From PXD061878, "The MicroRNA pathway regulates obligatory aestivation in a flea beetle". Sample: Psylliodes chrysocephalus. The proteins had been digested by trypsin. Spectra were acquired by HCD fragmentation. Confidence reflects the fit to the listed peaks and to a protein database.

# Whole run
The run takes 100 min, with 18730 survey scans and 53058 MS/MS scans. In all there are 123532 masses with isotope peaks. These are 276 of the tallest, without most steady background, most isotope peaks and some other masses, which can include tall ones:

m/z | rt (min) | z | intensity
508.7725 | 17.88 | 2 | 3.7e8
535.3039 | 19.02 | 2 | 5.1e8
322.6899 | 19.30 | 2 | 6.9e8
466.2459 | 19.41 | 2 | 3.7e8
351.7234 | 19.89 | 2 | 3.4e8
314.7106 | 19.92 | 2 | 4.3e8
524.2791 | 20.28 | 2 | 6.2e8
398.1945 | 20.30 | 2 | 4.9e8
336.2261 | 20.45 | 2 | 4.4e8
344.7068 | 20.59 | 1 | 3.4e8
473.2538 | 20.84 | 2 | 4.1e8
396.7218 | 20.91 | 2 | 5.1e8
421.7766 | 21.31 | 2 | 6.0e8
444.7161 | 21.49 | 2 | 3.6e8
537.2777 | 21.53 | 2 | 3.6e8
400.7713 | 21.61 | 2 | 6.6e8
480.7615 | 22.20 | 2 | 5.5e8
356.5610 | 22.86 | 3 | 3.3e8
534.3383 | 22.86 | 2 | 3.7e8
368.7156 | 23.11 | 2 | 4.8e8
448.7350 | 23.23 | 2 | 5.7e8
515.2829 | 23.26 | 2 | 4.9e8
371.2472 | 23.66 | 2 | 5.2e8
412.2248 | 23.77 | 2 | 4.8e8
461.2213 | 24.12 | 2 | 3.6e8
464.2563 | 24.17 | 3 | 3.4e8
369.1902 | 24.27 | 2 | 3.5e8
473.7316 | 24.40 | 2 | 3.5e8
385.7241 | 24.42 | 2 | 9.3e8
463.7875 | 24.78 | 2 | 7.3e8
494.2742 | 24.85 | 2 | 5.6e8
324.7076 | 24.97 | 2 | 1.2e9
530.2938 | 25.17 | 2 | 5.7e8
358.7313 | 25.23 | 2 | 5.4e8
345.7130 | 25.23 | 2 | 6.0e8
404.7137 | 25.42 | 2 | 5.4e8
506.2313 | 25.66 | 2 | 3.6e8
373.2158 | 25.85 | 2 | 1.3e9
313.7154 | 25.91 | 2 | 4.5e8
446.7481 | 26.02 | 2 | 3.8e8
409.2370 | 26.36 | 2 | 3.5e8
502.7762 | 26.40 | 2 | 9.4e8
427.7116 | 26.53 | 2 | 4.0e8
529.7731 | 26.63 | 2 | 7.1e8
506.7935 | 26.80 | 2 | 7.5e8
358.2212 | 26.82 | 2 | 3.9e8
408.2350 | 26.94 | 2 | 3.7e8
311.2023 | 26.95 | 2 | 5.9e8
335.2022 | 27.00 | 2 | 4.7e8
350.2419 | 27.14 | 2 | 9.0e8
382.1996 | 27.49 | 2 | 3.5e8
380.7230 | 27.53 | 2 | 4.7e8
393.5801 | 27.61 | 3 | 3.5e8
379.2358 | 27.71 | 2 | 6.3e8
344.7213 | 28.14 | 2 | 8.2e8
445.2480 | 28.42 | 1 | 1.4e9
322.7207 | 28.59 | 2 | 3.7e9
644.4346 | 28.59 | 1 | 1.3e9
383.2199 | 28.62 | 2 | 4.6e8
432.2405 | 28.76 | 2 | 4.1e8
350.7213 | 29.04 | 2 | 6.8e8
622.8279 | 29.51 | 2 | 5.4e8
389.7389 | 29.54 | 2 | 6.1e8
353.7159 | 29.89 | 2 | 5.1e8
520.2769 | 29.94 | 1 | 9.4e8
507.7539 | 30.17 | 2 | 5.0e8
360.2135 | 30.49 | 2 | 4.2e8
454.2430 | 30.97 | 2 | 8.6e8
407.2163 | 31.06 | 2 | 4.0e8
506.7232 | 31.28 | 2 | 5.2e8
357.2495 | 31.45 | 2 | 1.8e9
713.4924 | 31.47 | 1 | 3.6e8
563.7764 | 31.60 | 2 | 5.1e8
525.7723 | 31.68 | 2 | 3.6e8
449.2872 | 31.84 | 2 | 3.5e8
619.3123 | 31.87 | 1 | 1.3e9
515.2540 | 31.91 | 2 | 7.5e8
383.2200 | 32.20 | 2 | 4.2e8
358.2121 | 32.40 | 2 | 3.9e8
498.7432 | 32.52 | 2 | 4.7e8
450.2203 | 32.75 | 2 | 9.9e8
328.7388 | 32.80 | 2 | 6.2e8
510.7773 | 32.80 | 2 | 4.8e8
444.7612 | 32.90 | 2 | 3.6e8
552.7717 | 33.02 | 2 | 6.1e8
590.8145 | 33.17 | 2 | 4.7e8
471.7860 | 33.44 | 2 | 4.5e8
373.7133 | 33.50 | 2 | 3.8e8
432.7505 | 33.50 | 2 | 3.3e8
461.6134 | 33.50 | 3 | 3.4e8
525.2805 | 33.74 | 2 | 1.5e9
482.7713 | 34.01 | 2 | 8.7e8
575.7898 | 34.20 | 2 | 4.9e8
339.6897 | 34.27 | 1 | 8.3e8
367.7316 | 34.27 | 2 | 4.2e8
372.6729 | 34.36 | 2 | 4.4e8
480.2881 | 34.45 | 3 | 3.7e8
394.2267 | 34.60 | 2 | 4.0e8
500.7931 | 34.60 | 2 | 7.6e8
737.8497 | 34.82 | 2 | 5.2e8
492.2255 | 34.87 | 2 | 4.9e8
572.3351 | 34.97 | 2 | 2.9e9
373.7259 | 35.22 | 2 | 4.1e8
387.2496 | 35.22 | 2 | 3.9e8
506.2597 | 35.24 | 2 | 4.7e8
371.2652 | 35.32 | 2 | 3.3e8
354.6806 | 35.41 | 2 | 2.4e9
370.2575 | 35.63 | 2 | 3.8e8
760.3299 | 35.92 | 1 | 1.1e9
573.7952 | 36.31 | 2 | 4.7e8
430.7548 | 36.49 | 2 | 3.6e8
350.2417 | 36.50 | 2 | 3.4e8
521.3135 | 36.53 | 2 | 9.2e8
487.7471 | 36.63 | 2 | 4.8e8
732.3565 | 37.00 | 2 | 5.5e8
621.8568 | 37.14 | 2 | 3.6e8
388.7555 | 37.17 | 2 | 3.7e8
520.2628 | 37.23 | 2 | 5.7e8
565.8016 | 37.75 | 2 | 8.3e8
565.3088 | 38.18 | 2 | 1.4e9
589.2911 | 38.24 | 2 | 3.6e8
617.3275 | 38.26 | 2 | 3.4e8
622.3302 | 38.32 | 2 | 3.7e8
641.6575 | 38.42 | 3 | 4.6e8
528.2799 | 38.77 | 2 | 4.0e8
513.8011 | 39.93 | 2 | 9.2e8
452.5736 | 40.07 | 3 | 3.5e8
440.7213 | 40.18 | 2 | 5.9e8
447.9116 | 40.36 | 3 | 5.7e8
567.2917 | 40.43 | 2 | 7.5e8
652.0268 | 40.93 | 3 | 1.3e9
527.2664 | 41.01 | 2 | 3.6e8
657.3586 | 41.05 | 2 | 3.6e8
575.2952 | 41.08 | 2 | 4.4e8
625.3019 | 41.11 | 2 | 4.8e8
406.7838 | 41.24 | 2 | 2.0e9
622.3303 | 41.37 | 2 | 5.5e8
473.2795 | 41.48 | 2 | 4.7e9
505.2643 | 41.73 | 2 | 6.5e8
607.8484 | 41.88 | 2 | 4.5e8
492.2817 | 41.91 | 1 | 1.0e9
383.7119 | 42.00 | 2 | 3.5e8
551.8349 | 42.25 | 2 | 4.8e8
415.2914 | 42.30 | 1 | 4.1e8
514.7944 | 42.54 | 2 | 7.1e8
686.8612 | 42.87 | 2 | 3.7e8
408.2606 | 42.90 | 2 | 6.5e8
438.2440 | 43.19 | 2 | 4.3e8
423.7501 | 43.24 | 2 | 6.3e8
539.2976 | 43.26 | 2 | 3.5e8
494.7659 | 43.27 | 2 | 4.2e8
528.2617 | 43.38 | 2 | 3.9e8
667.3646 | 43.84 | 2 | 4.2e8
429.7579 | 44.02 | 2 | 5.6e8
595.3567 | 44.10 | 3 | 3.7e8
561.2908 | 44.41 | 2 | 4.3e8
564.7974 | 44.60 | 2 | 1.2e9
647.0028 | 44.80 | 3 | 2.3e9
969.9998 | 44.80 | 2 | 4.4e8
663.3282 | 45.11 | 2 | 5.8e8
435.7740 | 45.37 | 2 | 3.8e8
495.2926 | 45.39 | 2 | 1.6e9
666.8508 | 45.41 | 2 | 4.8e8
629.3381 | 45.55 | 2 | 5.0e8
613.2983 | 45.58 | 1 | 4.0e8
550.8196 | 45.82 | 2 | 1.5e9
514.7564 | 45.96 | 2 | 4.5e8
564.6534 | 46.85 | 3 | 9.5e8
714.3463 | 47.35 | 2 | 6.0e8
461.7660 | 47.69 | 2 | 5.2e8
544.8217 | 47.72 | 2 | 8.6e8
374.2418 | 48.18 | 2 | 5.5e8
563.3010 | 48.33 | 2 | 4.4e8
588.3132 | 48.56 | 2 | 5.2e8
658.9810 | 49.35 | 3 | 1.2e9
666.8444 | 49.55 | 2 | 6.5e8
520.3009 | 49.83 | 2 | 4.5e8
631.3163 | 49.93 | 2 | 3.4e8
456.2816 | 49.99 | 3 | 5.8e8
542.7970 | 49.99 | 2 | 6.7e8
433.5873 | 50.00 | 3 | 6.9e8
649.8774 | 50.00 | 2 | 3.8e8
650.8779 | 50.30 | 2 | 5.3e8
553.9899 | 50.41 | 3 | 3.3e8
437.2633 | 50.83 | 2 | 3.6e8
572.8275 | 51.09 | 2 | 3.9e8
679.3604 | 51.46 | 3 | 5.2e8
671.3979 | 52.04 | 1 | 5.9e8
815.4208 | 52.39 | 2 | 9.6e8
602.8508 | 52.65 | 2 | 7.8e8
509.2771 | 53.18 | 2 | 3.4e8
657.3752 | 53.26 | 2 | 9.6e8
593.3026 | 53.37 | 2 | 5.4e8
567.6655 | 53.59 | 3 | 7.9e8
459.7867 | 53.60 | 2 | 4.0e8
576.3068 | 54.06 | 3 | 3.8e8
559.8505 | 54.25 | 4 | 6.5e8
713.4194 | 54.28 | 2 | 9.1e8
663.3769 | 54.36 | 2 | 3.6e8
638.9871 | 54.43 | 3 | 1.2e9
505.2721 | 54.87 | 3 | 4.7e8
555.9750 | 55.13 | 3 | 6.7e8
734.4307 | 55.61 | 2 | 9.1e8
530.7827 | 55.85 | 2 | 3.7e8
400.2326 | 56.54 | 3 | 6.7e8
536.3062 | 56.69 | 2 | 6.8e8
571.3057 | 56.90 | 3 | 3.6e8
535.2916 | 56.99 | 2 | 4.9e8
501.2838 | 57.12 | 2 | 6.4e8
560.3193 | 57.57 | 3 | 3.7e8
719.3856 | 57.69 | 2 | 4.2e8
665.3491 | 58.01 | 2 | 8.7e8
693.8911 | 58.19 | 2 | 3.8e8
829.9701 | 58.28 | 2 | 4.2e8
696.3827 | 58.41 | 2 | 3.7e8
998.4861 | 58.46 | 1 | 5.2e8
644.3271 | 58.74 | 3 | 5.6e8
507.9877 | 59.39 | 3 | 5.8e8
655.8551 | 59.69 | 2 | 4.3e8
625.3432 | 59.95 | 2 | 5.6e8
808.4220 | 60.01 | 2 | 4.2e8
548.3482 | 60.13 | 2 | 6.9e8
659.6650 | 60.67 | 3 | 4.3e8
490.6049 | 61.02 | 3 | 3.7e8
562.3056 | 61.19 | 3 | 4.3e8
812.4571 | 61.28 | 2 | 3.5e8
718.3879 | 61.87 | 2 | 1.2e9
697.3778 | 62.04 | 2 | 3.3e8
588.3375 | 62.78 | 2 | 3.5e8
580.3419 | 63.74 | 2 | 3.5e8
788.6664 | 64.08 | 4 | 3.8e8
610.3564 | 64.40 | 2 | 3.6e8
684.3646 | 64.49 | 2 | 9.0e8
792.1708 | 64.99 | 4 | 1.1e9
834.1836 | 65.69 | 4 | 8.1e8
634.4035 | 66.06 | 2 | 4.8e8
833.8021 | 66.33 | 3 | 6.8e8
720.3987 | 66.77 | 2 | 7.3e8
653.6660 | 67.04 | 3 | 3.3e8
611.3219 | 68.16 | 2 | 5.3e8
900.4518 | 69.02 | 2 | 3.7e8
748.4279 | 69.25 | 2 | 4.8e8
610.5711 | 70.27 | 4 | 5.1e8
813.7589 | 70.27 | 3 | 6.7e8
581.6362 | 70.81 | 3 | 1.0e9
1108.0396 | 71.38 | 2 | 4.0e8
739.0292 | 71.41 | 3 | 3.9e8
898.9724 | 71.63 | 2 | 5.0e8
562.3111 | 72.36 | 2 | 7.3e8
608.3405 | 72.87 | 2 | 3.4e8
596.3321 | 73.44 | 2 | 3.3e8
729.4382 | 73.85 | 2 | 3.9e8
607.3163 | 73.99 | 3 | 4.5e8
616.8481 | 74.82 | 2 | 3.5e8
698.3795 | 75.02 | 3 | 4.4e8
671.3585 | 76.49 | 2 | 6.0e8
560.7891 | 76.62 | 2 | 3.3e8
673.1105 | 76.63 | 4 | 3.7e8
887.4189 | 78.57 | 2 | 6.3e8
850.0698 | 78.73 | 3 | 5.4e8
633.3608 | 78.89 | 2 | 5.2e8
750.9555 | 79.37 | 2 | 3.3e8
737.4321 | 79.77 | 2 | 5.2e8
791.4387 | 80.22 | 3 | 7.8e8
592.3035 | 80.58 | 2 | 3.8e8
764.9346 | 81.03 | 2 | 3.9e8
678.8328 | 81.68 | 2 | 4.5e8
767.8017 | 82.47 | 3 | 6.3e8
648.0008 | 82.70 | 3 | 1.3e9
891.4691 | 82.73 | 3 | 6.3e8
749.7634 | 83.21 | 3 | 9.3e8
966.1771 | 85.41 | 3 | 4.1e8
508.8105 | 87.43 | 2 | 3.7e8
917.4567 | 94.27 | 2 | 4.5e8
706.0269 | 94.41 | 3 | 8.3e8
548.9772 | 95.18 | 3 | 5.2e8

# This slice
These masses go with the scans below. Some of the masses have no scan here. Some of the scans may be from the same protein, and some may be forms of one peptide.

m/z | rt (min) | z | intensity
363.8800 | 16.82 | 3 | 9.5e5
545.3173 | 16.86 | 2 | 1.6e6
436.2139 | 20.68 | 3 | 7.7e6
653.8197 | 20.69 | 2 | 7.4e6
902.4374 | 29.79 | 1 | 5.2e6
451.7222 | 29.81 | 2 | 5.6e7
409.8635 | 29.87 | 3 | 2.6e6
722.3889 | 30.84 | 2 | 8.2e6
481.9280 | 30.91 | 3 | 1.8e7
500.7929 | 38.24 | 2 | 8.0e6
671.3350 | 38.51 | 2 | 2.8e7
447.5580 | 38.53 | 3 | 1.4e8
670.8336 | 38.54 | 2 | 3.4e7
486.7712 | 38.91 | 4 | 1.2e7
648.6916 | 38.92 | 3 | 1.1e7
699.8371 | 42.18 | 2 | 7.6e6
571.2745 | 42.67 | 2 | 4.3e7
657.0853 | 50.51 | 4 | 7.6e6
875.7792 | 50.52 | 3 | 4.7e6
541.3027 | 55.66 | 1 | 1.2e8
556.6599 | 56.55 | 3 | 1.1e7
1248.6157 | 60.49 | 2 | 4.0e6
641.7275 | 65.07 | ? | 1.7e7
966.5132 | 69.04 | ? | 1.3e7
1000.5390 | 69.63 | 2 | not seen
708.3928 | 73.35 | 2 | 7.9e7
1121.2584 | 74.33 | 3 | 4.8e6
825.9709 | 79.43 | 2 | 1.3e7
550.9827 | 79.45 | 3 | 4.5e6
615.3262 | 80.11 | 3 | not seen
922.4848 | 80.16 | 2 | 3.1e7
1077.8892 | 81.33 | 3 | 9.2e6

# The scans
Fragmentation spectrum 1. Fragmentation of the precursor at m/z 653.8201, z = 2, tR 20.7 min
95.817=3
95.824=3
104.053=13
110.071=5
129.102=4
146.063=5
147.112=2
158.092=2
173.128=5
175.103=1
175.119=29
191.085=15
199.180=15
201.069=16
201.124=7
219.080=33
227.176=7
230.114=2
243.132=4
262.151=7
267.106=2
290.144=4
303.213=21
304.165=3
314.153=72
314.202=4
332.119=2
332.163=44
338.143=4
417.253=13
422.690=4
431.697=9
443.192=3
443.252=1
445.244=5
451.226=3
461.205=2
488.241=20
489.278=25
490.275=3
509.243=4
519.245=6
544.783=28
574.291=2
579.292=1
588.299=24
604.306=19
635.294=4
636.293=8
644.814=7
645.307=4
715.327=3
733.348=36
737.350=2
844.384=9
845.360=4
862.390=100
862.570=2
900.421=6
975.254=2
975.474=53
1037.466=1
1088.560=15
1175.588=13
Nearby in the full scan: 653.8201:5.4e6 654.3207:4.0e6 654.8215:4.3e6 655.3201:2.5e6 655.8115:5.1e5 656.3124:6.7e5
What each peak is:
104.053	M immonium
158.092	y1-NH3
173.128	internal SL-CO
175.119	y1
191.085	a2
199.180	internal LI-CO
201.069	b2-H2O
201.124	internal SL
219.080	b2
227.176	internal LI
243.132	internal IE
303.213	y2
304.165	a3
314.153	b3-H2O
332.163	b3
417.253	a4
422.690	y7-H2O²⁺
431.697	y7²⁺
443.252	internal SLIE
445.244	b4
488.241	y8²⁺
489.278	y4
544.783	y9²⁺
574.291	b5
579.292	y10-H2O²⁺
588.299	y10²⁺
604.306	y5
644.814	parent-H2O²⁺
645.307	parent-NH3²⁺
733.348	y6
844.384	y7-H2O
845.360	y7-NH3
862.390	y7
975.474	y8
1088.560	y9
1175.588	y10
Peptide call: MSLIEEDGEKR
Confidence: 99%

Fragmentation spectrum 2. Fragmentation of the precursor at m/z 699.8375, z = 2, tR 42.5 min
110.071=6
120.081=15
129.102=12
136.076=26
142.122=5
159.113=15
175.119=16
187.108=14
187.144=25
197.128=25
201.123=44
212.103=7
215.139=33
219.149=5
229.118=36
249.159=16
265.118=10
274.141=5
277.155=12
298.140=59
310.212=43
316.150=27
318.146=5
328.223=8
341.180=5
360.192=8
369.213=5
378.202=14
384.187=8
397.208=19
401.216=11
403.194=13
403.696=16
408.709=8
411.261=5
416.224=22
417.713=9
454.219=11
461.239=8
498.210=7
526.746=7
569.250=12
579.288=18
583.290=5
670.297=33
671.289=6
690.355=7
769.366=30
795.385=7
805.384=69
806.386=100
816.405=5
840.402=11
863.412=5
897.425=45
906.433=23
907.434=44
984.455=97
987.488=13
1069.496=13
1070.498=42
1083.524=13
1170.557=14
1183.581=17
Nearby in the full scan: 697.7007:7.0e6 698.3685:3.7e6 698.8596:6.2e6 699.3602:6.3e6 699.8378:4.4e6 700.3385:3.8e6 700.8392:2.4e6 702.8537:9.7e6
What each peak is:
136.076	Y immonium
175.119	y1
201.123	a2
229.118	b2
274.141	internal SVS
298.140	b3-H2O
316.150	b3
397.208	b4-H2O
498.210	y3
569.250	y4
670.297	y5
769.366	y6
840.402	y7
897.425	y8
984.455	y9
1083.524	y10
1170.557	y11
Peptide call: DLSVSGAVTAC(+57.02)YR
Confidence: 99%

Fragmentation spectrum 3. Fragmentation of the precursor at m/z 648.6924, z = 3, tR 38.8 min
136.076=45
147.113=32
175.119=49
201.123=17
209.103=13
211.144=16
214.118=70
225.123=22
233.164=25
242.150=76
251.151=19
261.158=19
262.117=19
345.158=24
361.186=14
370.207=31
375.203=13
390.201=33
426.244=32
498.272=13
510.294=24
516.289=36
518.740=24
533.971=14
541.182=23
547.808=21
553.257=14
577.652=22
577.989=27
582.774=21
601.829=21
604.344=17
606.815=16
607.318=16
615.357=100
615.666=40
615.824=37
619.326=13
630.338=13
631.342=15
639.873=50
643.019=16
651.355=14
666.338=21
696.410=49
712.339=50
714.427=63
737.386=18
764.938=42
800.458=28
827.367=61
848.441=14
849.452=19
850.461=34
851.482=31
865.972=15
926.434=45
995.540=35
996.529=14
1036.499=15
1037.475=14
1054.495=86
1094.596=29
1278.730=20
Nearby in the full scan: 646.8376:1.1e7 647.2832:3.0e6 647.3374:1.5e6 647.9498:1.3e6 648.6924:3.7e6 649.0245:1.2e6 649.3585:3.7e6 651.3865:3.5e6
What each peak is:
175.119	y1
209.103	internal AH
214.118	b2
251.151	internal HL
345.158	b3
370.207	internal VVNG
426.244	y8²⁺
498.272	y10²⁺
516.289	y5
533.971	y16³⁺
547.808	y11²⁺
553.257	b5
577.652	y17³⁺
577.989	y17³⁺+i
604.344	y12²⁺
606.815	b12-H2O²⁺
607.318	b12-NH3²⁺
615.357	y6
615.666	y18³⁺
615.824	b12²⁺
639.873	y13²⁺
643.019	parent-NH3³⁺
666.338	b6
696.410	y14²⁺
714.427	y7
764.938	y15²⁺
800.458	y16²⁺
850.461	b8
851.482	y8
865.972	y17²⁺
995.540	y10
1094.596	y11
1278.730	y13
Peptide call: VNMAHLAIVGSHVVNGVAR
Confidence: 99%

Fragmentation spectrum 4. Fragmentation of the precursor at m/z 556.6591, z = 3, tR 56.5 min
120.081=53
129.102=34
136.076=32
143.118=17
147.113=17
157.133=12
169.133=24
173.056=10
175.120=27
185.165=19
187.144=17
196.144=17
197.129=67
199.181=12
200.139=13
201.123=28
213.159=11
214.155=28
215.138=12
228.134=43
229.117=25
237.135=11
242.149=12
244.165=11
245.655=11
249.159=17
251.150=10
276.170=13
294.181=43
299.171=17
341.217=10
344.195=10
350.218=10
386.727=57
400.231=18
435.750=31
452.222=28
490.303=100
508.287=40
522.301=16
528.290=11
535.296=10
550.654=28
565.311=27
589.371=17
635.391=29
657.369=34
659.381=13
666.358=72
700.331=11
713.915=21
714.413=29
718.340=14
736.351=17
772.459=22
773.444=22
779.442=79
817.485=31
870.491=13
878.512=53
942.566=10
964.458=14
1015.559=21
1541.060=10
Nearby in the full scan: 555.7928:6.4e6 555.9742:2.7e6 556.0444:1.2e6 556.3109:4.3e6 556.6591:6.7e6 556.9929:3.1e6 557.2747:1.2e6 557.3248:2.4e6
What each peak is:
136.076	Y immonium
175.120	y1
185.165	internal VI-CO
187.144	internal IT-CO
197.129	internal IT-H2O
200.139	internal LN-CO
213.159	internal VI
214.155	a2
215.138	internal IT
228.134	internal LN
237.135	internal HV
242.149	b2
251.150	internal LH
299.171	internal LNA
341.217	internal LLN
350.218	internal LHV
386.727	b7-H2O²⁺
452.222	y3
508.287	y8²⁺
522.301	b5-H2O
550.654	parent-H2O³⁺
565.311	y4
635.391	b6-H2O
657.369	y11²⁺
666.358	y5
713.915	y12²⁺
714.413	y12²⁺+i
772.459	b7-H2O
779.442	y6
878.512	y7
1015.559	y8
Peptide call: QLLNALHVITLYNR
Confidence: 99%
Looks chimeric with: FKEETTIDLVPVFK [z=3] - y1 147.113, b2 276.170, y2 294.181, y4 490.303, y5 589.371, b6 736.351, y7 817.485, b8 964.458

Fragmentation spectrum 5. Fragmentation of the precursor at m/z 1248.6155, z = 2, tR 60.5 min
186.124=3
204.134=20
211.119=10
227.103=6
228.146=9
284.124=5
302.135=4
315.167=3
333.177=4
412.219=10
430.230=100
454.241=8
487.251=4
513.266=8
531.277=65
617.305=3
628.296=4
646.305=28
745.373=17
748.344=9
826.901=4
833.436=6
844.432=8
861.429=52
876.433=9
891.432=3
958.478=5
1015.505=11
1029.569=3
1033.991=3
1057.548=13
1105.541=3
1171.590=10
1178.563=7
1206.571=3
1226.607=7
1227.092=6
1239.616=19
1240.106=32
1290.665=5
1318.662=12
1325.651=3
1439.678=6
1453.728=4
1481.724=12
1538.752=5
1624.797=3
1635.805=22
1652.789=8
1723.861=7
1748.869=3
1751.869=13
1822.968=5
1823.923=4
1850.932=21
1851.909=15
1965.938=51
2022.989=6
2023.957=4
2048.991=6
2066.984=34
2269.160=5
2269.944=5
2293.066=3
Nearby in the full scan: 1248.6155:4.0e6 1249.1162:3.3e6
What each peak is:
186.124	y2-H2O
204.134	y2
211.119	b2-NH3
227.103	internal PE
228.146	b2
284.124	internal PEG
315.167	y3-H2O
333.177	y3
412.219	y4-H2O
430.230	y4
454.241	b4
513.266	y5-H2O
531.277	y5
617.305	b5
628.296	y6-H2O
646.305	y6
745.373	y7
748.344	b6
826.901	b14²⁺
833.436	a7
844.432	y8
861.429	b7
876.433	b15²⁺
958.478	b8
1015.505	y10
1057.548	b9
1171.590	b10
1178.563	y11
1239.616	parent-H2O²⁺
1240.106	parent-NH3²⁺
1290.665	a11
1318.662	b11
1325.651	y12
1439.678	y13
1453.728	a12
1481.724	b12
1538.752	b13
1624.797	a14
1635.805	y15
1652.789	b14
1723.861	a15
1748.869	y16
1751.869	b15
1850.932	b16
1965.938	b17
2048.991	b18-H2O
2066.984	b18
Peptide call: ARPEYMLPVNFYGNVVDTPEGK
Confidence: 99%

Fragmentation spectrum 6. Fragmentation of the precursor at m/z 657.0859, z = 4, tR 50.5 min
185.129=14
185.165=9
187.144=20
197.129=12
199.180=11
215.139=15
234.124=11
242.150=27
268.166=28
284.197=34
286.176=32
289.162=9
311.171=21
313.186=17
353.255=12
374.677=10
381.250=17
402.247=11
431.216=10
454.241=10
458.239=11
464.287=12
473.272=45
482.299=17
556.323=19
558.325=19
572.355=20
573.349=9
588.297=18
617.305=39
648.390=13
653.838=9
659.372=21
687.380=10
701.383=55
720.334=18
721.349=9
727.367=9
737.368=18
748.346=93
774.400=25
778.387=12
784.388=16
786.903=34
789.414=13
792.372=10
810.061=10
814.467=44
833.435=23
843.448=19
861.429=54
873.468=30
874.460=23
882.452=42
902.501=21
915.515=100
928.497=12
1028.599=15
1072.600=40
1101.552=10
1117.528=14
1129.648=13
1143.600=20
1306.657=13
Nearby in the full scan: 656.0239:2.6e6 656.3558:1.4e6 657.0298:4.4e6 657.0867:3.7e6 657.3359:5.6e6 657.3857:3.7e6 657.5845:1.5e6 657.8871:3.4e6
What each peak is:
311.171	internal PVN
313.186	internal NVV
374.677	b6²⁺
431.216	b7²⁺
454.241	b4
458.239	internal PVNF
558.325	y5
617.305	b5
653.838	y12²⁺
659.372	y6
727.367	y13²⁺
748.346	b6
774.400	y7
784.388	y14²⁺
833.435	a7
861.429	b7
873.468	y8
882.452	y16²⁺
1143.600	y11
1306.657	y12
Peptide call: ARPEYMLPVNFYGNVVDTPEGKK isolated at M+1
Confidence: 99%

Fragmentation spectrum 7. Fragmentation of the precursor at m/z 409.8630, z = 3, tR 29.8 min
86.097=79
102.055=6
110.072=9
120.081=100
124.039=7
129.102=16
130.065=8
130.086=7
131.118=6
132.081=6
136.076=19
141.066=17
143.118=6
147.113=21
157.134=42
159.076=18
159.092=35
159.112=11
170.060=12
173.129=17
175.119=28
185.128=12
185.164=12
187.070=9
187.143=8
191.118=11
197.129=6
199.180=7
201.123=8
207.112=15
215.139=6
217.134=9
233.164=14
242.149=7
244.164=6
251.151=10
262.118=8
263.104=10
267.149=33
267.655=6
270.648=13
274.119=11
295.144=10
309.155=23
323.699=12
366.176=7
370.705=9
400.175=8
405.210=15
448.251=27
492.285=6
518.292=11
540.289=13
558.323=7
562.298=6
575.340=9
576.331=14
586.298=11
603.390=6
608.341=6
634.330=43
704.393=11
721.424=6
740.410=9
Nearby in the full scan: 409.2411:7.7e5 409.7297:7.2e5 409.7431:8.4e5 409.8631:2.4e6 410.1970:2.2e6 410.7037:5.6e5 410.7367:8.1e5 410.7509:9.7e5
What each peak is:
86.097	L/I immonium
102.055	E immonium
110.072	H immonium
159.076	a2
159.092	W immonium
175.119	y1
187.070	b2
270.648	y4²⁺
366.176	internal HLD
370.705	y6²⁺
540.289	y4
740.410	y6
Peptide call: GEDWTVHLDR
Confidence: 35%
Could also be: something else, probability 65%

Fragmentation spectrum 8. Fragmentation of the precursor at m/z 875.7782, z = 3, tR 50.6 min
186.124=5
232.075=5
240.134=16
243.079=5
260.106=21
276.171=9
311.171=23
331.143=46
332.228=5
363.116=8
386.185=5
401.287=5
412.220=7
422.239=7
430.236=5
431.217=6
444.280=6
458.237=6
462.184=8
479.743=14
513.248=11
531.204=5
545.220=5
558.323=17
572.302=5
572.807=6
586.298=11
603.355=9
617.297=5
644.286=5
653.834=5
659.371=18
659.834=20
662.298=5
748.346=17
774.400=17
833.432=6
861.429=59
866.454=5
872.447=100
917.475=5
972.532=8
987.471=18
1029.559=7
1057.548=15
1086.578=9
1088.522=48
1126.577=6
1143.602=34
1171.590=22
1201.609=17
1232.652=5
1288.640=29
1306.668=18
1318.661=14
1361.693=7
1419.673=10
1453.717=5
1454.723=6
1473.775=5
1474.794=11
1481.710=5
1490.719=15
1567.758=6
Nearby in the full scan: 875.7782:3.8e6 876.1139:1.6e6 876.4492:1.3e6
What each peak is:
186.124	internal GK
311.171	internal PVN
332.228	y3
412.220	internal PEGK
431.217	b7²⁺
458.237	internal PVNF
479.743	b8²⁺
558.323	y5
572.302	y11²⁺
572.807	y11²⁺+i
586.298	b10²⁺
617.297	b5
653.834	y12²⁺
659.371	y6
659.834	b11²⁺
748.346	b6
774.400	y7
833.432	a7
861.429	b7
972.532	y9
1029.559	a9
1057.548	b9
1086.578	y10
1126.577	y11-NH3
1143.602	y11
1171.590	b10
1288.640	y12-H2O
1306.668	y12
1318.661	b11
1453.717	y13
1454.723	y13+i
1481.710	b12
1567.758	y14
Peptide call: ARPEYMLPVNFYGNVVDTPEGKK isolated at M+1
Confidence: 99%

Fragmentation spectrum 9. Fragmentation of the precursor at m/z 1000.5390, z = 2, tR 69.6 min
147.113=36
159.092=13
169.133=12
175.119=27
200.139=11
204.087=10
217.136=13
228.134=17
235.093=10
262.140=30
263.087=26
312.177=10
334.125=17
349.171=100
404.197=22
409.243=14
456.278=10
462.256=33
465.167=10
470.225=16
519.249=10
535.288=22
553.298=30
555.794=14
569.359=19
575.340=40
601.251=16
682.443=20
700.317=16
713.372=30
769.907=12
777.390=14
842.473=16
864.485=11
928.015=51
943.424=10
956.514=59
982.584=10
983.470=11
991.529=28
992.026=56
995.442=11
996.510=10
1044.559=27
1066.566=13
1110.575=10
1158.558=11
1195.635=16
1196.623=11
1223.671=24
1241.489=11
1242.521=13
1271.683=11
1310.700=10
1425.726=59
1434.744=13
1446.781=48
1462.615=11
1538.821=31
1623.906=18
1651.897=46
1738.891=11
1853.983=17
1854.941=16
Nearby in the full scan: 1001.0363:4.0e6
What each peak is:
147.113	y1
159.092	W immonium
262.140	y2
349.171	y3
456.278	b3
462.256	y4
470.225	internal PGLSD
555.794	b9²⁺
569.359	b4
575.340	y5
682.443	b5
713.372	b12²⁺
769.907	b13²⁺
777.390	y7
842.473	b6
956.514	b7
991.529	parent-H2O²⁺
992.026	parent-NH3²⁺
1044.559	y10
1110.575	b9
1223.671	b10
1310.700	b11
1425.726	b12
1538.821	b13
1623.906	a14
1651.897	b14
1853.983	b16
Peptide call: RWLLLC(+57.02)NPGLSDLISDK
Confidence: 99%

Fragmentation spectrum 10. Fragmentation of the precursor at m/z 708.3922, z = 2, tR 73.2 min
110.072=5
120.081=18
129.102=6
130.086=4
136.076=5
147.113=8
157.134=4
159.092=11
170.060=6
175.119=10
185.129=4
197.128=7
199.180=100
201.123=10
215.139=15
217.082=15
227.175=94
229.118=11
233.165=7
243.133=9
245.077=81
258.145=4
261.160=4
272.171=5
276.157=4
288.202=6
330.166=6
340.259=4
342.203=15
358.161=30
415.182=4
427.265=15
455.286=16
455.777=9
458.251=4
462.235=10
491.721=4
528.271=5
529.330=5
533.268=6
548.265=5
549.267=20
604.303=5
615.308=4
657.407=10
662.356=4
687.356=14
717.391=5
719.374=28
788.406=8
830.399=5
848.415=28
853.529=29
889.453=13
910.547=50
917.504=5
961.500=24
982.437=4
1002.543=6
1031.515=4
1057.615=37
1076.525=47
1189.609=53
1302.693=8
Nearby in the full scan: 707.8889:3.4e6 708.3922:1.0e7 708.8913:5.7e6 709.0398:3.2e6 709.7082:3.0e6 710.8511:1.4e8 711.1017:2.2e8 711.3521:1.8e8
What each peak is:
129.102	y1-H2O
130.086	y1-NH3
147.113	y1
159.092	W immonium
199.180	a2
201.123	internal LS
215.139	internal IE-CO
227.175	b2
229.118	internal ID
243.133	internal IE
258.145	y2-H2O
276.157	y2
340.259	b3
342.203	internal LID
358.161	internal DIE
415.182	internal DIEG
455.286	b4
462.235	y3
549.267	y4
662.356	y5
719.374	y6
830.399	y7-H2O
848.415	y7
961.500	y8
1076.525	y9
1189.609	y10
1302.693	y11
Peptide call: ILIDIEGLSWEK
Confidence: 99%

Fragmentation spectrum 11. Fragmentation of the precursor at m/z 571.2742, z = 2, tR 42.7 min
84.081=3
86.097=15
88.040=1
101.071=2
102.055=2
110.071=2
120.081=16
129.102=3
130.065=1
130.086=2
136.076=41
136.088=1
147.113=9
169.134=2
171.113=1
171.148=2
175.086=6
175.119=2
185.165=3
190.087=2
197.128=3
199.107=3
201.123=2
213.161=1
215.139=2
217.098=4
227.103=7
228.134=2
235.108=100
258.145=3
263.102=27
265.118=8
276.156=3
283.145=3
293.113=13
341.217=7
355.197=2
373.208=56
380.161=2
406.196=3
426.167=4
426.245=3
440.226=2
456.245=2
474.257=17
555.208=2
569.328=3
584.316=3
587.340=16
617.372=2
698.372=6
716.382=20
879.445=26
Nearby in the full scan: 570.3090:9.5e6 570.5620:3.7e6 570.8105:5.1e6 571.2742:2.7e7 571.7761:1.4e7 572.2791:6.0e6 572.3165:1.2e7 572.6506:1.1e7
What each peak is:
84.081	K-NH3 immonium
86.097	L/I immonium
88.040	a1
102.055	E immonium
120.081	F immonium
129.102	y1-H2O
130.086	y1-NH3
136.076	Y immonium
147.113	y1
171.113	internal TP-CO
197.128	internal LT-H2O
199.107	internal TP
215.139	internal LT
227.103	internal PE
235.108	a2
258.145	y2-H2O
263.102	b2
265.118	internal YE-CO
276.156	y2
293.113	internal YE
355.197	y3-H2O
373.208	y3
406.196	internal YEL
426.167	b3
440.226	y7²⁺
456.245	y4-H2O
474.257	y4
555.208	b4
569.328	y5-H2O
587.340	y5
698.372	y6-H2O
716.382	y6
879.445	y7
Peptide call: DFYELTPEK
Confidence: 99%

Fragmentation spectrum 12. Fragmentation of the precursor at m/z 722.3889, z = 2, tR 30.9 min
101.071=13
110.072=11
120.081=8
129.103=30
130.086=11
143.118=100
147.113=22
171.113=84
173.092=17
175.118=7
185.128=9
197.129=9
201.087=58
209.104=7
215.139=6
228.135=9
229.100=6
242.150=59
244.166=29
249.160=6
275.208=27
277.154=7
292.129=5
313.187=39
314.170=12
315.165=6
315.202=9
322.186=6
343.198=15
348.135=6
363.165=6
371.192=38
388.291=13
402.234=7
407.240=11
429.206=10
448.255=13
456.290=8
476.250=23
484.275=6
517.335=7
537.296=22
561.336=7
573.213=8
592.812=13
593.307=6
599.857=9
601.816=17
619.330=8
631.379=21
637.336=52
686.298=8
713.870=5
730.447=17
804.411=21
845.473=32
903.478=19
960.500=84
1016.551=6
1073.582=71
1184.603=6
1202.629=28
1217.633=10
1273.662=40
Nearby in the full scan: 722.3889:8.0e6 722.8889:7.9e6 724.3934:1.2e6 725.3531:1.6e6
What each peak is:
129.103	y1-H2O
130.086	y1-NH3
143.118	a2
147.113	y1
171.113	b2
173.092	internal AE-CO
185.128	internal IA
201.087	internal AE
242.150	b3
275.208	y2
314.170	internal IAE
343.198	a4
371.192	b4
388.291	y3
484.275	b5
517.335	y4
537.296	y9²⁺
592.812	y10-H2O²⁺
593.307	y10-NH3²⁺
601.816	y10²⁺
631.379	y5
637.336	y11²⁺
713.870	parent-NH3²⁺
730.447	y6
845.473	y7
960.500	y8
1073.582	y9
1202.629	y10
1273.662	y11
Peptide call: GIAELDDVNEIKK
Confidence: 99%
Looks chimeric with: INSNLVTDSVSPAK [z=2] - b2 228.135, b3 315.165, y3 315.202, y4 402.234, b4 429.206, y8 804.411, y9 903.478, y12 1217.633

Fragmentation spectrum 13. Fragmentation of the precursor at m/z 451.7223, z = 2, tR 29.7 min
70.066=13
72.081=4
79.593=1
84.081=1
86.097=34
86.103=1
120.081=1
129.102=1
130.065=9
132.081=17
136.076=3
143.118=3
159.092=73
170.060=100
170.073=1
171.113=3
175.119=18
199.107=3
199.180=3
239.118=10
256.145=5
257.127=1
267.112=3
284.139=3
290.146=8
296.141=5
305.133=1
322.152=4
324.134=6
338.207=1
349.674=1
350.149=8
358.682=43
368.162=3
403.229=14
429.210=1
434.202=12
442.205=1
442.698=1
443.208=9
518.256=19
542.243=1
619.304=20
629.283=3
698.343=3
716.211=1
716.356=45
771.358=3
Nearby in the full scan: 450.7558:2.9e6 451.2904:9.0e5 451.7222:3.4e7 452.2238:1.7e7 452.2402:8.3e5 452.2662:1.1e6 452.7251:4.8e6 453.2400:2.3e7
What each peak is:
70.066	P immonium
86.097	L/I immonium
159.092	W immonium
171.113	internal PT-CO
175.119	y1
199.107	internal PT
256.145	a2
284.139	b2
290.146	y2
349.674	y6-H2O²⁺
358.682	y6²⁺
403.229	y3
443.208	parent-NH3²⁺
518.256	y4
542.243	internal PTDLD
619.304	y5
698.343	y6-H2O
716.356	y6
Peptide call: WPTDLDR
Confidence: 99%

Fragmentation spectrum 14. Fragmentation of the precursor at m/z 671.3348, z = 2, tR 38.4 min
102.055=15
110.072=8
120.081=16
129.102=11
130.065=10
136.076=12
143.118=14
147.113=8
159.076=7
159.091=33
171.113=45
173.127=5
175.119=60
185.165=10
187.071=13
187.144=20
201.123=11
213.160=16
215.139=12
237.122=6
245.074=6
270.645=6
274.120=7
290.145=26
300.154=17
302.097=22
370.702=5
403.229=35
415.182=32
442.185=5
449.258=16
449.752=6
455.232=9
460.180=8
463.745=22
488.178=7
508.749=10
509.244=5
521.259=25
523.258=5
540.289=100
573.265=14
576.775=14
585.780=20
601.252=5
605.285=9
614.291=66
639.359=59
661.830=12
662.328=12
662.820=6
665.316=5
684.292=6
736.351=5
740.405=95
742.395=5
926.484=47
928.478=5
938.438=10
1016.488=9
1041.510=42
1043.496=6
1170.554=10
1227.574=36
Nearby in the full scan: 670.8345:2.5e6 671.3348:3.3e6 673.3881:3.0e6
What each peak is:
102.055	E immonium
110.072	H immonium
143.118	a2
159.076	internal GE-CO
159.091	W immonium
171.113	b2
173.127	internal TV-CO
175.119	y1
187.071	internal GE
201.123	internal TV
245.074	internal ED
290.145	y2
300.154	b3
302.097	internal GED
370.702	y6²⁺
403.229	y3
415.182	b4
455.232	y7-NH3²⁺
463.745	y7²⁺
488.178	internal GEDW
521.259	y8²⁺
523.258	y4-NH3
540.289	y4
576.775	y9-H2O²⁺
585.780	y9²⁺
605.285	y10-H2O²⁺
614.291	y10²⁺
639.359	y5
661.830	parent-H2O²⁺
662.328	parent-H2O²⁺+i
684.292	b6-H2O
740.405	y6
926.484	y7
938.438	b8
1041.510	y8
1170.554	y9
1227.574	y10
Peptide call: IGEDWTVHLDR isolated at M+1
Confidence: 99%

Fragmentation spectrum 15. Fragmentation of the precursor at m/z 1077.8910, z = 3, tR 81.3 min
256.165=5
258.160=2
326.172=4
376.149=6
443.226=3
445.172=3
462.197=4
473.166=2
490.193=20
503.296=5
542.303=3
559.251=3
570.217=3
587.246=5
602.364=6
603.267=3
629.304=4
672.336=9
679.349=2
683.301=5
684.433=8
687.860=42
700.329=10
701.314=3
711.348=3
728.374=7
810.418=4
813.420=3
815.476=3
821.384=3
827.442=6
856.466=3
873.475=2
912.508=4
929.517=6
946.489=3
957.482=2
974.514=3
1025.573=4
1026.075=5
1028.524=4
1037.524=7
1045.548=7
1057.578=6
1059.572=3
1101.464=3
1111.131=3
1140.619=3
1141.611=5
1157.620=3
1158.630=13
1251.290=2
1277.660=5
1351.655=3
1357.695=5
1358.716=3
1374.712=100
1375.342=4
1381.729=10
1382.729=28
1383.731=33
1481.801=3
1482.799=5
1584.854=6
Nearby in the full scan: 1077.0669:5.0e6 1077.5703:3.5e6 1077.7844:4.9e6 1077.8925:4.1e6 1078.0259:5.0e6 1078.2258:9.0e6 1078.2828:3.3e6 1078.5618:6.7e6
What each peak is:
258.160	a2
376.149	internal PYD
443.226	internal VNTQ
490.193	internal PYDN
503.296	y4
587.246	internal PYDNP
602.364	y5
629.304	b5
679.349	y12-NH3²⁺
687.860	y12²⁺
700.329	internal PYDNPI
711.348	b6-NH3
728.374	b6
810.418	b7-NH3
815.476	y7
827.442	b7
929.517	y8
957.482	b8-NH3
974.514	b8
1028.524	b9-NH3
1037.524	y18²⁺
1045.548	b9
1057.578	y9
1140.619	b10-H2O
1141.611	b10-NH3
1158.630	b10
1277.660	y11
1357.695	y12-NH3
1374.712	y12
1584.854	y14
Peptide call: WVNTQVVFALPYDNPIPGYQNNVVNTLR
Confidence: 99%

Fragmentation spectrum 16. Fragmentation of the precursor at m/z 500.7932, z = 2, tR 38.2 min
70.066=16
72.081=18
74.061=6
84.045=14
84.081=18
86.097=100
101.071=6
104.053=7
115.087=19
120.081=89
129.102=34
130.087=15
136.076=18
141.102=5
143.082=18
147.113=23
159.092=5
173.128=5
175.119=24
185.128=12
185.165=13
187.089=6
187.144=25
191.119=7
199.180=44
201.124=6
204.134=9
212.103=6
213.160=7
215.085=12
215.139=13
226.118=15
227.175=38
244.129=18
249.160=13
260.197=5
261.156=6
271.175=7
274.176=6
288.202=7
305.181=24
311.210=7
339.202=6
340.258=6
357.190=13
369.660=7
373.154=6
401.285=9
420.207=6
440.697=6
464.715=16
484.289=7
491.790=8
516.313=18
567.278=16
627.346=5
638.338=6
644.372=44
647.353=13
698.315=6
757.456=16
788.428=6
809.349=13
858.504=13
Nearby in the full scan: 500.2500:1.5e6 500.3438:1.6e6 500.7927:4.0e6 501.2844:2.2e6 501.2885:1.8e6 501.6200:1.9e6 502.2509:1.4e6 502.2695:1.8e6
What each peak is:
74.061	T immonium
84.045	Q-NH3 immonium
86.097	L/I immonium
101.071	Q immonium
115.087	a2
143.082	b2
175.119	y1
226.118	b3-H2O
244.129	b3
271.175	y2-NH3
288.202	y2
339.202	b4-H2O
401.285	y3
491.790	parent-H2O²⁺
516.313	y4
627.346	y5-NH3
644.372	y5
757.456	y6
858.504	y7
Peptide call: AATLQDIIR
Confidence: 99%

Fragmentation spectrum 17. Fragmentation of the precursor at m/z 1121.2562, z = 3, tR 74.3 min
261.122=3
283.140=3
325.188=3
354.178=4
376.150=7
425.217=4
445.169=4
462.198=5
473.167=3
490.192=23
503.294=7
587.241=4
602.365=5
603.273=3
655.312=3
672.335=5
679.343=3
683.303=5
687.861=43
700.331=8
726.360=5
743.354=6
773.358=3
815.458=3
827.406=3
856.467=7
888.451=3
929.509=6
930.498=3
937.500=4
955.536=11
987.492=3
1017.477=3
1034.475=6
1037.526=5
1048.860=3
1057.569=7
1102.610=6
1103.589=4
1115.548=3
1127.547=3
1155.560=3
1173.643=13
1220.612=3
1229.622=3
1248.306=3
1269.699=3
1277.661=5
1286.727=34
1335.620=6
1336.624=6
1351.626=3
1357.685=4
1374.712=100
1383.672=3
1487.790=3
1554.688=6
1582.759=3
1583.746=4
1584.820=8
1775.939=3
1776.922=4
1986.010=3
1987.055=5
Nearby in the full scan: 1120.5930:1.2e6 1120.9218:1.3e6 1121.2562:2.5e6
What each peak is:
261.122	internal PY
325.188	internal NPI
376.150	internal PYD
490.192	internal PYDN
503.294	y4
602.365	y5
679.343	y12-NH3²⁺
687.861	y12²⁺
700.331	internal PYDNPI
815.458	y7
856.467	b7
888.451	b15²⁺
929.509	y8
955.536	b8
1037.526	y18²⁺
1057.569	y9
1102.610	b9
1173.643	b10
1269.699	b11-NH3
1277.661	y11
1286.727	b11
1357.685	y12-NH3
1374.712	y12
1487.790	y13
1584.820	y14
1775.939	b15
1986.010	b17
Peptide call: KWVNTQVVFALPYDNPIPGYQNNVVNTLR isolated at M+2
Confidence: 98%

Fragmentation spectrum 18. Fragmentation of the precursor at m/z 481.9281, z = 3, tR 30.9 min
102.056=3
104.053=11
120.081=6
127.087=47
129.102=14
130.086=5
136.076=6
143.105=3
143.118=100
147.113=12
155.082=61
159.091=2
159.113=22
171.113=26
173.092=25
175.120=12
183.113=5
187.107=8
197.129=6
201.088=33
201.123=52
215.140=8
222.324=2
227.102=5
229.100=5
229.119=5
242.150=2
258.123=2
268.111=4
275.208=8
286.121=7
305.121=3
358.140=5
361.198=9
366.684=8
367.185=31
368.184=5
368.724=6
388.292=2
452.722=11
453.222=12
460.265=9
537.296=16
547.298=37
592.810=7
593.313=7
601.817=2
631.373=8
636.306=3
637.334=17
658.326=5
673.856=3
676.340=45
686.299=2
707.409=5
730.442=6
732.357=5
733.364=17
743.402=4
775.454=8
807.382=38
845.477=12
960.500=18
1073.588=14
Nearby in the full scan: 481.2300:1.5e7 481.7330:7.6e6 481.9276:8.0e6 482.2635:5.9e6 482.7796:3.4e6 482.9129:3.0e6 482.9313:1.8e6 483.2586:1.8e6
Same neutral mass as scan 12, in a different charge state and at about the same time. The peaks in common include that scan's y5, y6, y7, y8, y9, y9²⁺, y10²⁺ and y11²⁺.
What each peak is:
102.056	E immonium
129.102	y1-H2O
130.086	y1-NH3
143.118	a2
147.113	y1
171.113	b2
242.150	b3
275.208	y2
388.292	y3
537.296	y9²⁺
592.810	y10-H2O²⁺
593.313	y10-H2O²⁺+i
601.817	y10²⁺
631.373	y5
637.334	y11²⁺
730.442	y6
845.477	y7
960.500	y8
1073.588	y9
Peptide call: GIAELDDVNEIKK
Confidence: 99%
Looks chimeric with: GPMESVWR [z=2] - b2 155.082, y1 175.120, b3 286.121, y2 361.198, y3 460.265, y4 547.298, y5 676.340, y6 807.382

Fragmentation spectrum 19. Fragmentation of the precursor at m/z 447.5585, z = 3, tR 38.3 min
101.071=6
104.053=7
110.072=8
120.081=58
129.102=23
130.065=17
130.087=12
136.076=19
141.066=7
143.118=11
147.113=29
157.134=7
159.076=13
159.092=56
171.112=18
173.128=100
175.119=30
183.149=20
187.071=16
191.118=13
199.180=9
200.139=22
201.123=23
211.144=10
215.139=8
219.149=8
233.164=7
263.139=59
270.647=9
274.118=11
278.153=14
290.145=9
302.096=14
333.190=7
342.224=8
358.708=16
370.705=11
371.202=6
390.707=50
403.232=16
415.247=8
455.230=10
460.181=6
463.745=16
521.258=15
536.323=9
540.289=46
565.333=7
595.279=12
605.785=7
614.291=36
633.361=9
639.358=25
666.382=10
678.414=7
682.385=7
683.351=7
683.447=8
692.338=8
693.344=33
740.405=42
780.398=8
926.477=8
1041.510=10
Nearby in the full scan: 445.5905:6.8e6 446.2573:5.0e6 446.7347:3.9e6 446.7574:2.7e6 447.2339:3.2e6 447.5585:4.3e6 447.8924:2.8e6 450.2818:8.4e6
What each peak is:
110.072	H immonium
143.118	a2
159.092	W immonium
171.112	b2
175.119	y1
270.647	y4²⁺
290.145	y2
302.096	internal GED
370.705	y6²⁺
403.232	y3
455.230	y7-NH3²⁺
463.745	y7²⁺
521.258	y8²⁺
540.289	y4
614.291	y10²⁺
639.358	y5
740.405	y6
926.477	y7
1041.510	y8
Peptide call: IGEDWTVHLDR
Confidence: 99%

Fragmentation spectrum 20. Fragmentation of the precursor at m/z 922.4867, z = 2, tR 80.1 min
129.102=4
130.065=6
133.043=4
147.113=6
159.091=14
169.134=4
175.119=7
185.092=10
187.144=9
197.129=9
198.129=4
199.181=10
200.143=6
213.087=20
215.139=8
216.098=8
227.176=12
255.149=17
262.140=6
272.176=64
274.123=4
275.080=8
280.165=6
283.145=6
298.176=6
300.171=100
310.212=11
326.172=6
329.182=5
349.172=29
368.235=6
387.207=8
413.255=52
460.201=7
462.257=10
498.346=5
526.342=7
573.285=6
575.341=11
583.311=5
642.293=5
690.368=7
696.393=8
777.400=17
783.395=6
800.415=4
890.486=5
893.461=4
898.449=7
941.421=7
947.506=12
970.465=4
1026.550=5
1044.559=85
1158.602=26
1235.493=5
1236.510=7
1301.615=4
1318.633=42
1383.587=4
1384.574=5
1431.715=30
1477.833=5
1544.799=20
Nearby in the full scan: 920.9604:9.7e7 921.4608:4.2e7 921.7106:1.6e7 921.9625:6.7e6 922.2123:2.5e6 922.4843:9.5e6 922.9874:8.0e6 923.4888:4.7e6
Relative to scan 9, the neutral mass is about 156.10 Da lighter. Recurring here: that scan's y1, y2, y3, y4, y5, y7 and y10. Moved by the same mass: that scan's b3 to 300.171 (b2 here), b4 to 413.255 (b3 here), b5 to 526.342 (b4 here), b7 to 800.415 (b6 here).
What each peak is:
129.102	y1-H2O
133.043	C(cam) immonium
147.113	y1
159.091	W immonium
199.181	internal LL-CO
227.176	internal LL
262.140	y2
272.176	a2
274.123	internal LC(+57.02)
275.080	internal C(+57.02)N
300.171	b2
349.172	y3
387.207	internal LLC(+57.02)
413.255	b3
462.257	y4
498.346	a4
526.342	b4
575.341	y5
583.311	internal PGLSDL
690.368	y6
777.400	y7
800.415	b6
890.486	y8
947.506	y9
1026.550	y10-H2O
1044.559	y10
1158.602	y11
1301.615	y12-NH3
1318.633	y12
1431.715	y13
1544.799	y14
Peptide call: WLLLC(+57.02)NPGLSDLISDK
Confidence: 99%

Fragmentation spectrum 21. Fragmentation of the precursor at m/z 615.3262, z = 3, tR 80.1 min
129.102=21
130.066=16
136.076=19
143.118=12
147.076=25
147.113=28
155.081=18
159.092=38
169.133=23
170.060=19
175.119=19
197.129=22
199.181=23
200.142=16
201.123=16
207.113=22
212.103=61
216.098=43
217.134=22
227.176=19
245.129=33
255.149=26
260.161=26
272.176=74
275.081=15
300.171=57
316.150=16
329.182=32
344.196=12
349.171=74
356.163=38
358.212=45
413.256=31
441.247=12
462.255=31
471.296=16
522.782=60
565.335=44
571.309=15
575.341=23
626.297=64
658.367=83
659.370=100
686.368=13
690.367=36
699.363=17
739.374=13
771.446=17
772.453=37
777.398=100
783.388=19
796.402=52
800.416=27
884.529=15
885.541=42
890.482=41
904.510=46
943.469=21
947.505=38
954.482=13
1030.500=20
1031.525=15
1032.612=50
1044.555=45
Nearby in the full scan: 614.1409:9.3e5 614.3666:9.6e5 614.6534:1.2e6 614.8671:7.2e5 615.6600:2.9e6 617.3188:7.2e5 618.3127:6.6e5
The same neutral mass as scan 20, in a different charge state and at about the same time. Shared peaks include scan 20's y3, y4, y5, y6, y7, y8, y9 and y10.
What each peak is:
129.102	y1-H2O
147.113	y1
159.092	W immonium
272.176	a2
300.171	b2
316.150	internal LSD
349.171	y3
413.256	b3
462.255	y4
522.782	y10²⁺
575.341	y5
686.368	b5
690.367	y6
777.398	y7
783.388	b6-NH3
800.416	b6
890.482	y8
947.505	y9
954.482	b8
1044.555	y10
Peptide call: WLLLC(+57.02)NPGLSDLISDK
Confidence: 99%
Looks chimeric with: VPFLLPWLSR [z=2] - y1 175.119, b2 197.129, b3 344.196, y5 658.367, y6 771.446, y7 884.529

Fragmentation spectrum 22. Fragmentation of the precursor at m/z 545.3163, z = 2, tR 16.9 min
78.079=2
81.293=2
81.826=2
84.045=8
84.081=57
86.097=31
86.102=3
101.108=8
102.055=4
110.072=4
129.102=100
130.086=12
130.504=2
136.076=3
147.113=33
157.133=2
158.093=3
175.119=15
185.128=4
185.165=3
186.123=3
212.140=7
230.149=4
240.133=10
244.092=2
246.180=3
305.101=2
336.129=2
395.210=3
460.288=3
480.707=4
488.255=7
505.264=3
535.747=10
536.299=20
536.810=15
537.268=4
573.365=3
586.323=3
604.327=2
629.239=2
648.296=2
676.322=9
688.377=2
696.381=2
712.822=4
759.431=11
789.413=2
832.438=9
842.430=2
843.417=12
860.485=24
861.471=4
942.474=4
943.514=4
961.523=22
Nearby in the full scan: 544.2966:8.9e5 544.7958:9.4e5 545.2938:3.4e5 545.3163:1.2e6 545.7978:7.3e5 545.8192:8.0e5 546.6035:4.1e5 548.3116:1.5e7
What each peak is:
84.045	E-H2O immonium
84.081	K-NH3 immonium
86.097	L/I immonium
101.108	a1
102.055	E immonium
158.093	y1-NH3
175.119	y1
212.140	b2-H2O
230.149	b2
460.288	y4
536.299	parent-H2O²⁺
536.810	parent-NH3²⁺
573.365	y5
759.431	y7
860.485	y8
943.514	y9-H2O
961.523	y9
Peptide call: KTTGEIVSVR
Confidence: 95%

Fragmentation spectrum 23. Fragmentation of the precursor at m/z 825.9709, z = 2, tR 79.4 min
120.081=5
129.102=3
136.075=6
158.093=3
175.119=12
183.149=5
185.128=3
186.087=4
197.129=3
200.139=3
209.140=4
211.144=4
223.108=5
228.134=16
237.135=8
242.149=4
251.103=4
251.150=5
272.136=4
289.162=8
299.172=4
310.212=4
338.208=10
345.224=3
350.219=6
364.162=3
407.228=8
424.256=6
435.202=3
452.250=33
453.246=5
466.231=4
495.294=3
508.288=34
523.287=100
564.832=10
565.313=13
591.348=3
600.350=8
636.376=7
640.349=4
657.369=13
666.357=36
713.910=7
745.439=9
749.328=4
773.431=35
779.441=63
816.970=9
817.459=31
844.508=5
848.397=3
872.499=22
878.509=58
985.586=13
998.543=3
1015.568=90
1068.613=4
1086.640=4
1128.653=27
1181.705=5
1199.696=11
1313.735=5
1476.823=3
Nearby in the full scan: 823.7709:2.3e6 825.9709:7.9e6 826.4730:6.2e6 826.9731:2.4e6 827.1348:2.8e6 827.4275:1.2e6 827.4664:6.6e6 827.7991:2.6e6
Relative to scan 4, the neutral mass is about 17.03 Da lighter. The peaks in common include that scan's y4, y5, y6, y7, y8, y8²⁺, y11²⁺ and y12²⁺.
What each peak is:
136.075	Y immonium
158.093	y1-NH3
175.119	y1
185.128	internal AL
186.087	internal NA
197.129	a2
200.139	internal LN-CO
209.140	internal HV-CO
228.134	internal LN
237.135	internal HV
251.150	internal LH
272.136	y2-NH3
289.162	y2
299.172	internal LNA
310.212	a3
338.208	b3
350.219	internal LHV
424.256	a4
435.202	y3-NH3
452.250	b4
495.294	a5
508.288	y8²⁺
523.287	b5
564.832	y9²⁺
565.313	y4
636.376	b6
657.369	y11²⁺
666.357	y5
713.910	y12²⁺
745.439	a7
773.431	b7
779.441	y6
816.970	parent-H2O²⁺
817.459	parent-NH3²⁺
844.508	a8
872.499	b8
878.509	y7
985.586	b9
998.543	y8-NH3
1015.568	y8
1068.613	b10-H2O
1086.640	b10
1128.653	y9
1181.705	b11-H2O
1313.735	y11
1476.823	b13
Peptide call: (-17.03)-QLLNALHVITLYNR
Confidence: 99%

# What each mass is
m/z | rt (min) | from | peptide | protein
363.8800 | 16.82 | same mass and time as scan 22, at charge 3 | KTTGEIVSVR | Large ribosomal subunit protein eL20 (A0A9P0D837)
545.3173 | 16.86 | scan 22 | KTTGEIVSVR | Large ribosomal subunit protein eL20 (A0A9P0D837)
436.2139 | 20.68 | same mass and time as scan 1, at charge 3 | MSLIEEDGEKR | Alpha-1,4 glucan phosphorylase (A0A9P0CIF6)
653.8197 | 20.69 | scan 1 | MSLIEEDGEKR | Alpha-1,4 glucan phosphorylase (A0A9P0CIF6)
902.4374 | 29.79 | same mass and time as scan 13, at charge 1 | WPTDLDR | Alpha-1,4 glucan phosphorylase (A0A9P0CIF6)
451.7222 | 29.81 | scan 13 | WPTDLDR | Alpha-1,4 glucan phosphorylase (A0A9P0CIF6)
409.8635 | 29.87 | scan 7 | GEDWTVHLDR (only a guess) | Alpha-1,4 glucan phosphorylase (A0A9P0CIF6), if the peptide is right
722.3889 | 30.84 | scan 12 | GIAELDDVNEIKK | Alpha-1,4 glucan phosphorylase (A0A9P0CIF6)
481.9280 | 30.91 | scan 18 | GIAELDDVNEIKK | Alpha-1,4 glucan phosphorylase (A0A9P0CIF6)
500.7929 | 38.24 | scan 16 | AATLQDIIR | Alpha-1,4 glucan phosphorylase (A0A9P0CIF6)
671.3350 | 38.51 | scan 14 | IGEDWTVHLDR isolated at M+1 | Alpha-1,4 glucan phosphorylase (A0A9P0CIF6)
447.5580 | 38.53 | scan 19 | IGEDWTVHLDR | Alpha-1,4 glucan phosphorylase (A0A9P0CIF6)
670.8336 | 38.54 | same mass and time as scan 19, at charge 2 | IGEDWTVHLDR | Alpha-1,4 glucan phosphorylase (A0A9P0CIF6)
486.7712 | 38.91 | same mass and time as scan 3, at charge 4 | VNMAHLAIVGSHVVNGVAR | Alpha-1,4 glucan phosphorylase (A0A9P0CIF6)
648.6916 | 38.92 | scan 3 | VNMAHLAIVGSHVVNGVAR | Alpha-1,4 glucan phosphorylase (A0A9P0CIF6)
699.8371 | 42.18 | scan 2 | DLSVSGAVTAC(+57.02)YR | Large ribosomal subunit protein eL20 (A0A9P0D837)
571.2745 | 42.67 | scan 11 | DFYELTPEK | Alpha-1,4 glucan phosphorylase (A0A9P0CIF6)
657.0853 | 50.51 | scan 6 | ARPEYMLPVNFYGNVVDTPEGKK isolated at M+1 | Alpha-1,4 glucan phosphorylase (A0A9P0CIF6)
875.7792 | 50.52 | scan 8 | ARPEYMLPVNFYGNVVDTPEGKK isolated at M+1 | Alpha-1,4 glucan phosphorylase (A0A9P0CIF6)
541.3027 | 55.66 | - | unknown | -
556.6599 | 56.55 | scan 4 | QLLNALHVITLYNR | Alpha-1,4 glucan phosphorylase (A0A9P0CIF6)
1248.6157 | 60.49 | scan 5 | ARPEYMLPVNFYGNVVDTPEGK | Alpha-1,4 glucan phosphorylase (A0A9P0CIF6)
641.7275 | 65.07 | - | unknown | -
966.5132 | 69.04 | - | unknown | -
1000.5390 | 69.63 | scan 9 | RWLLLC(+57.02)NPGLSDLISDK | Alpha-1,4 glucan phosphorylase (A0A9P0CIF6)
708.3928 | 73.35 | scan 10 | ILIDIEGLSWEK | Alpha-1,4 glucan phosphorylase (A0A9P0CIF6)
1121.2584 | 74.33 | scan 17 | KWVNTQVVFALPYDNPIPGYQNNVVNTLR isolated at M+2 | Alpha-1,4 glucan phosphorylase (A0A9P0CIF6)
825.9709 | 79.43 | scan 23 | (-17.03)-QLLNALHVITLYNR | Alpha-1,4 glucan phosphorylase (A0A9P0CIF6)
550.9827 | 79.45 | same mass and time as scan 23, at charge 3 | (-17.03)-QLLNALHVITLYNR | Alpha-1,4 glucan phosphorylase (A0A9P0CIF6)
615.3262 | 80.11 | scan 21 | WLLLC(+57.02)NPGLSDLISDK | Alpha-1,4 glucan phosphorylase (A0A9P0CIF6)
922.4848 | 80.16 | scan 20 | WLLLC(+57.02)NPGLSDLISDK | Alpha-1,4 glucan phosphorylase (A0A9P0CIF6)
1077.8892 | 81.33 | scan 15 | WVNTQVVFALPYDNPIPGYQNNVVNTLR | Alpha-1,4 glucan phosphorylase (A0A9P0CIF6)

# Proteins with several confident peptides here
- Scans 1, 3, 4, 5, 6, 8, 9, 10, 11, 12, 13, 14, 15, 16, 17, 18, 19, 20, 21 and 23: 15 peptides of Alpha-1,4 glucan phosphorylase (PSYICH_LOCUS817, A0A9P0CIF6). These scans cover residues 18-30, 193-243, 302-310, 353-364, 419-425, 429-458, 471-479, 491-518 and 577-590 of its 847 residues. Scan 7 may belong here too.
- Scans 2 and 22: 2 peptides of Large ribosomal subunit protein eL20 (PSYICH_LOCUS14733, A0A9P0D837). These scans cover residues 198-207 and 241-253 of its 318 residues.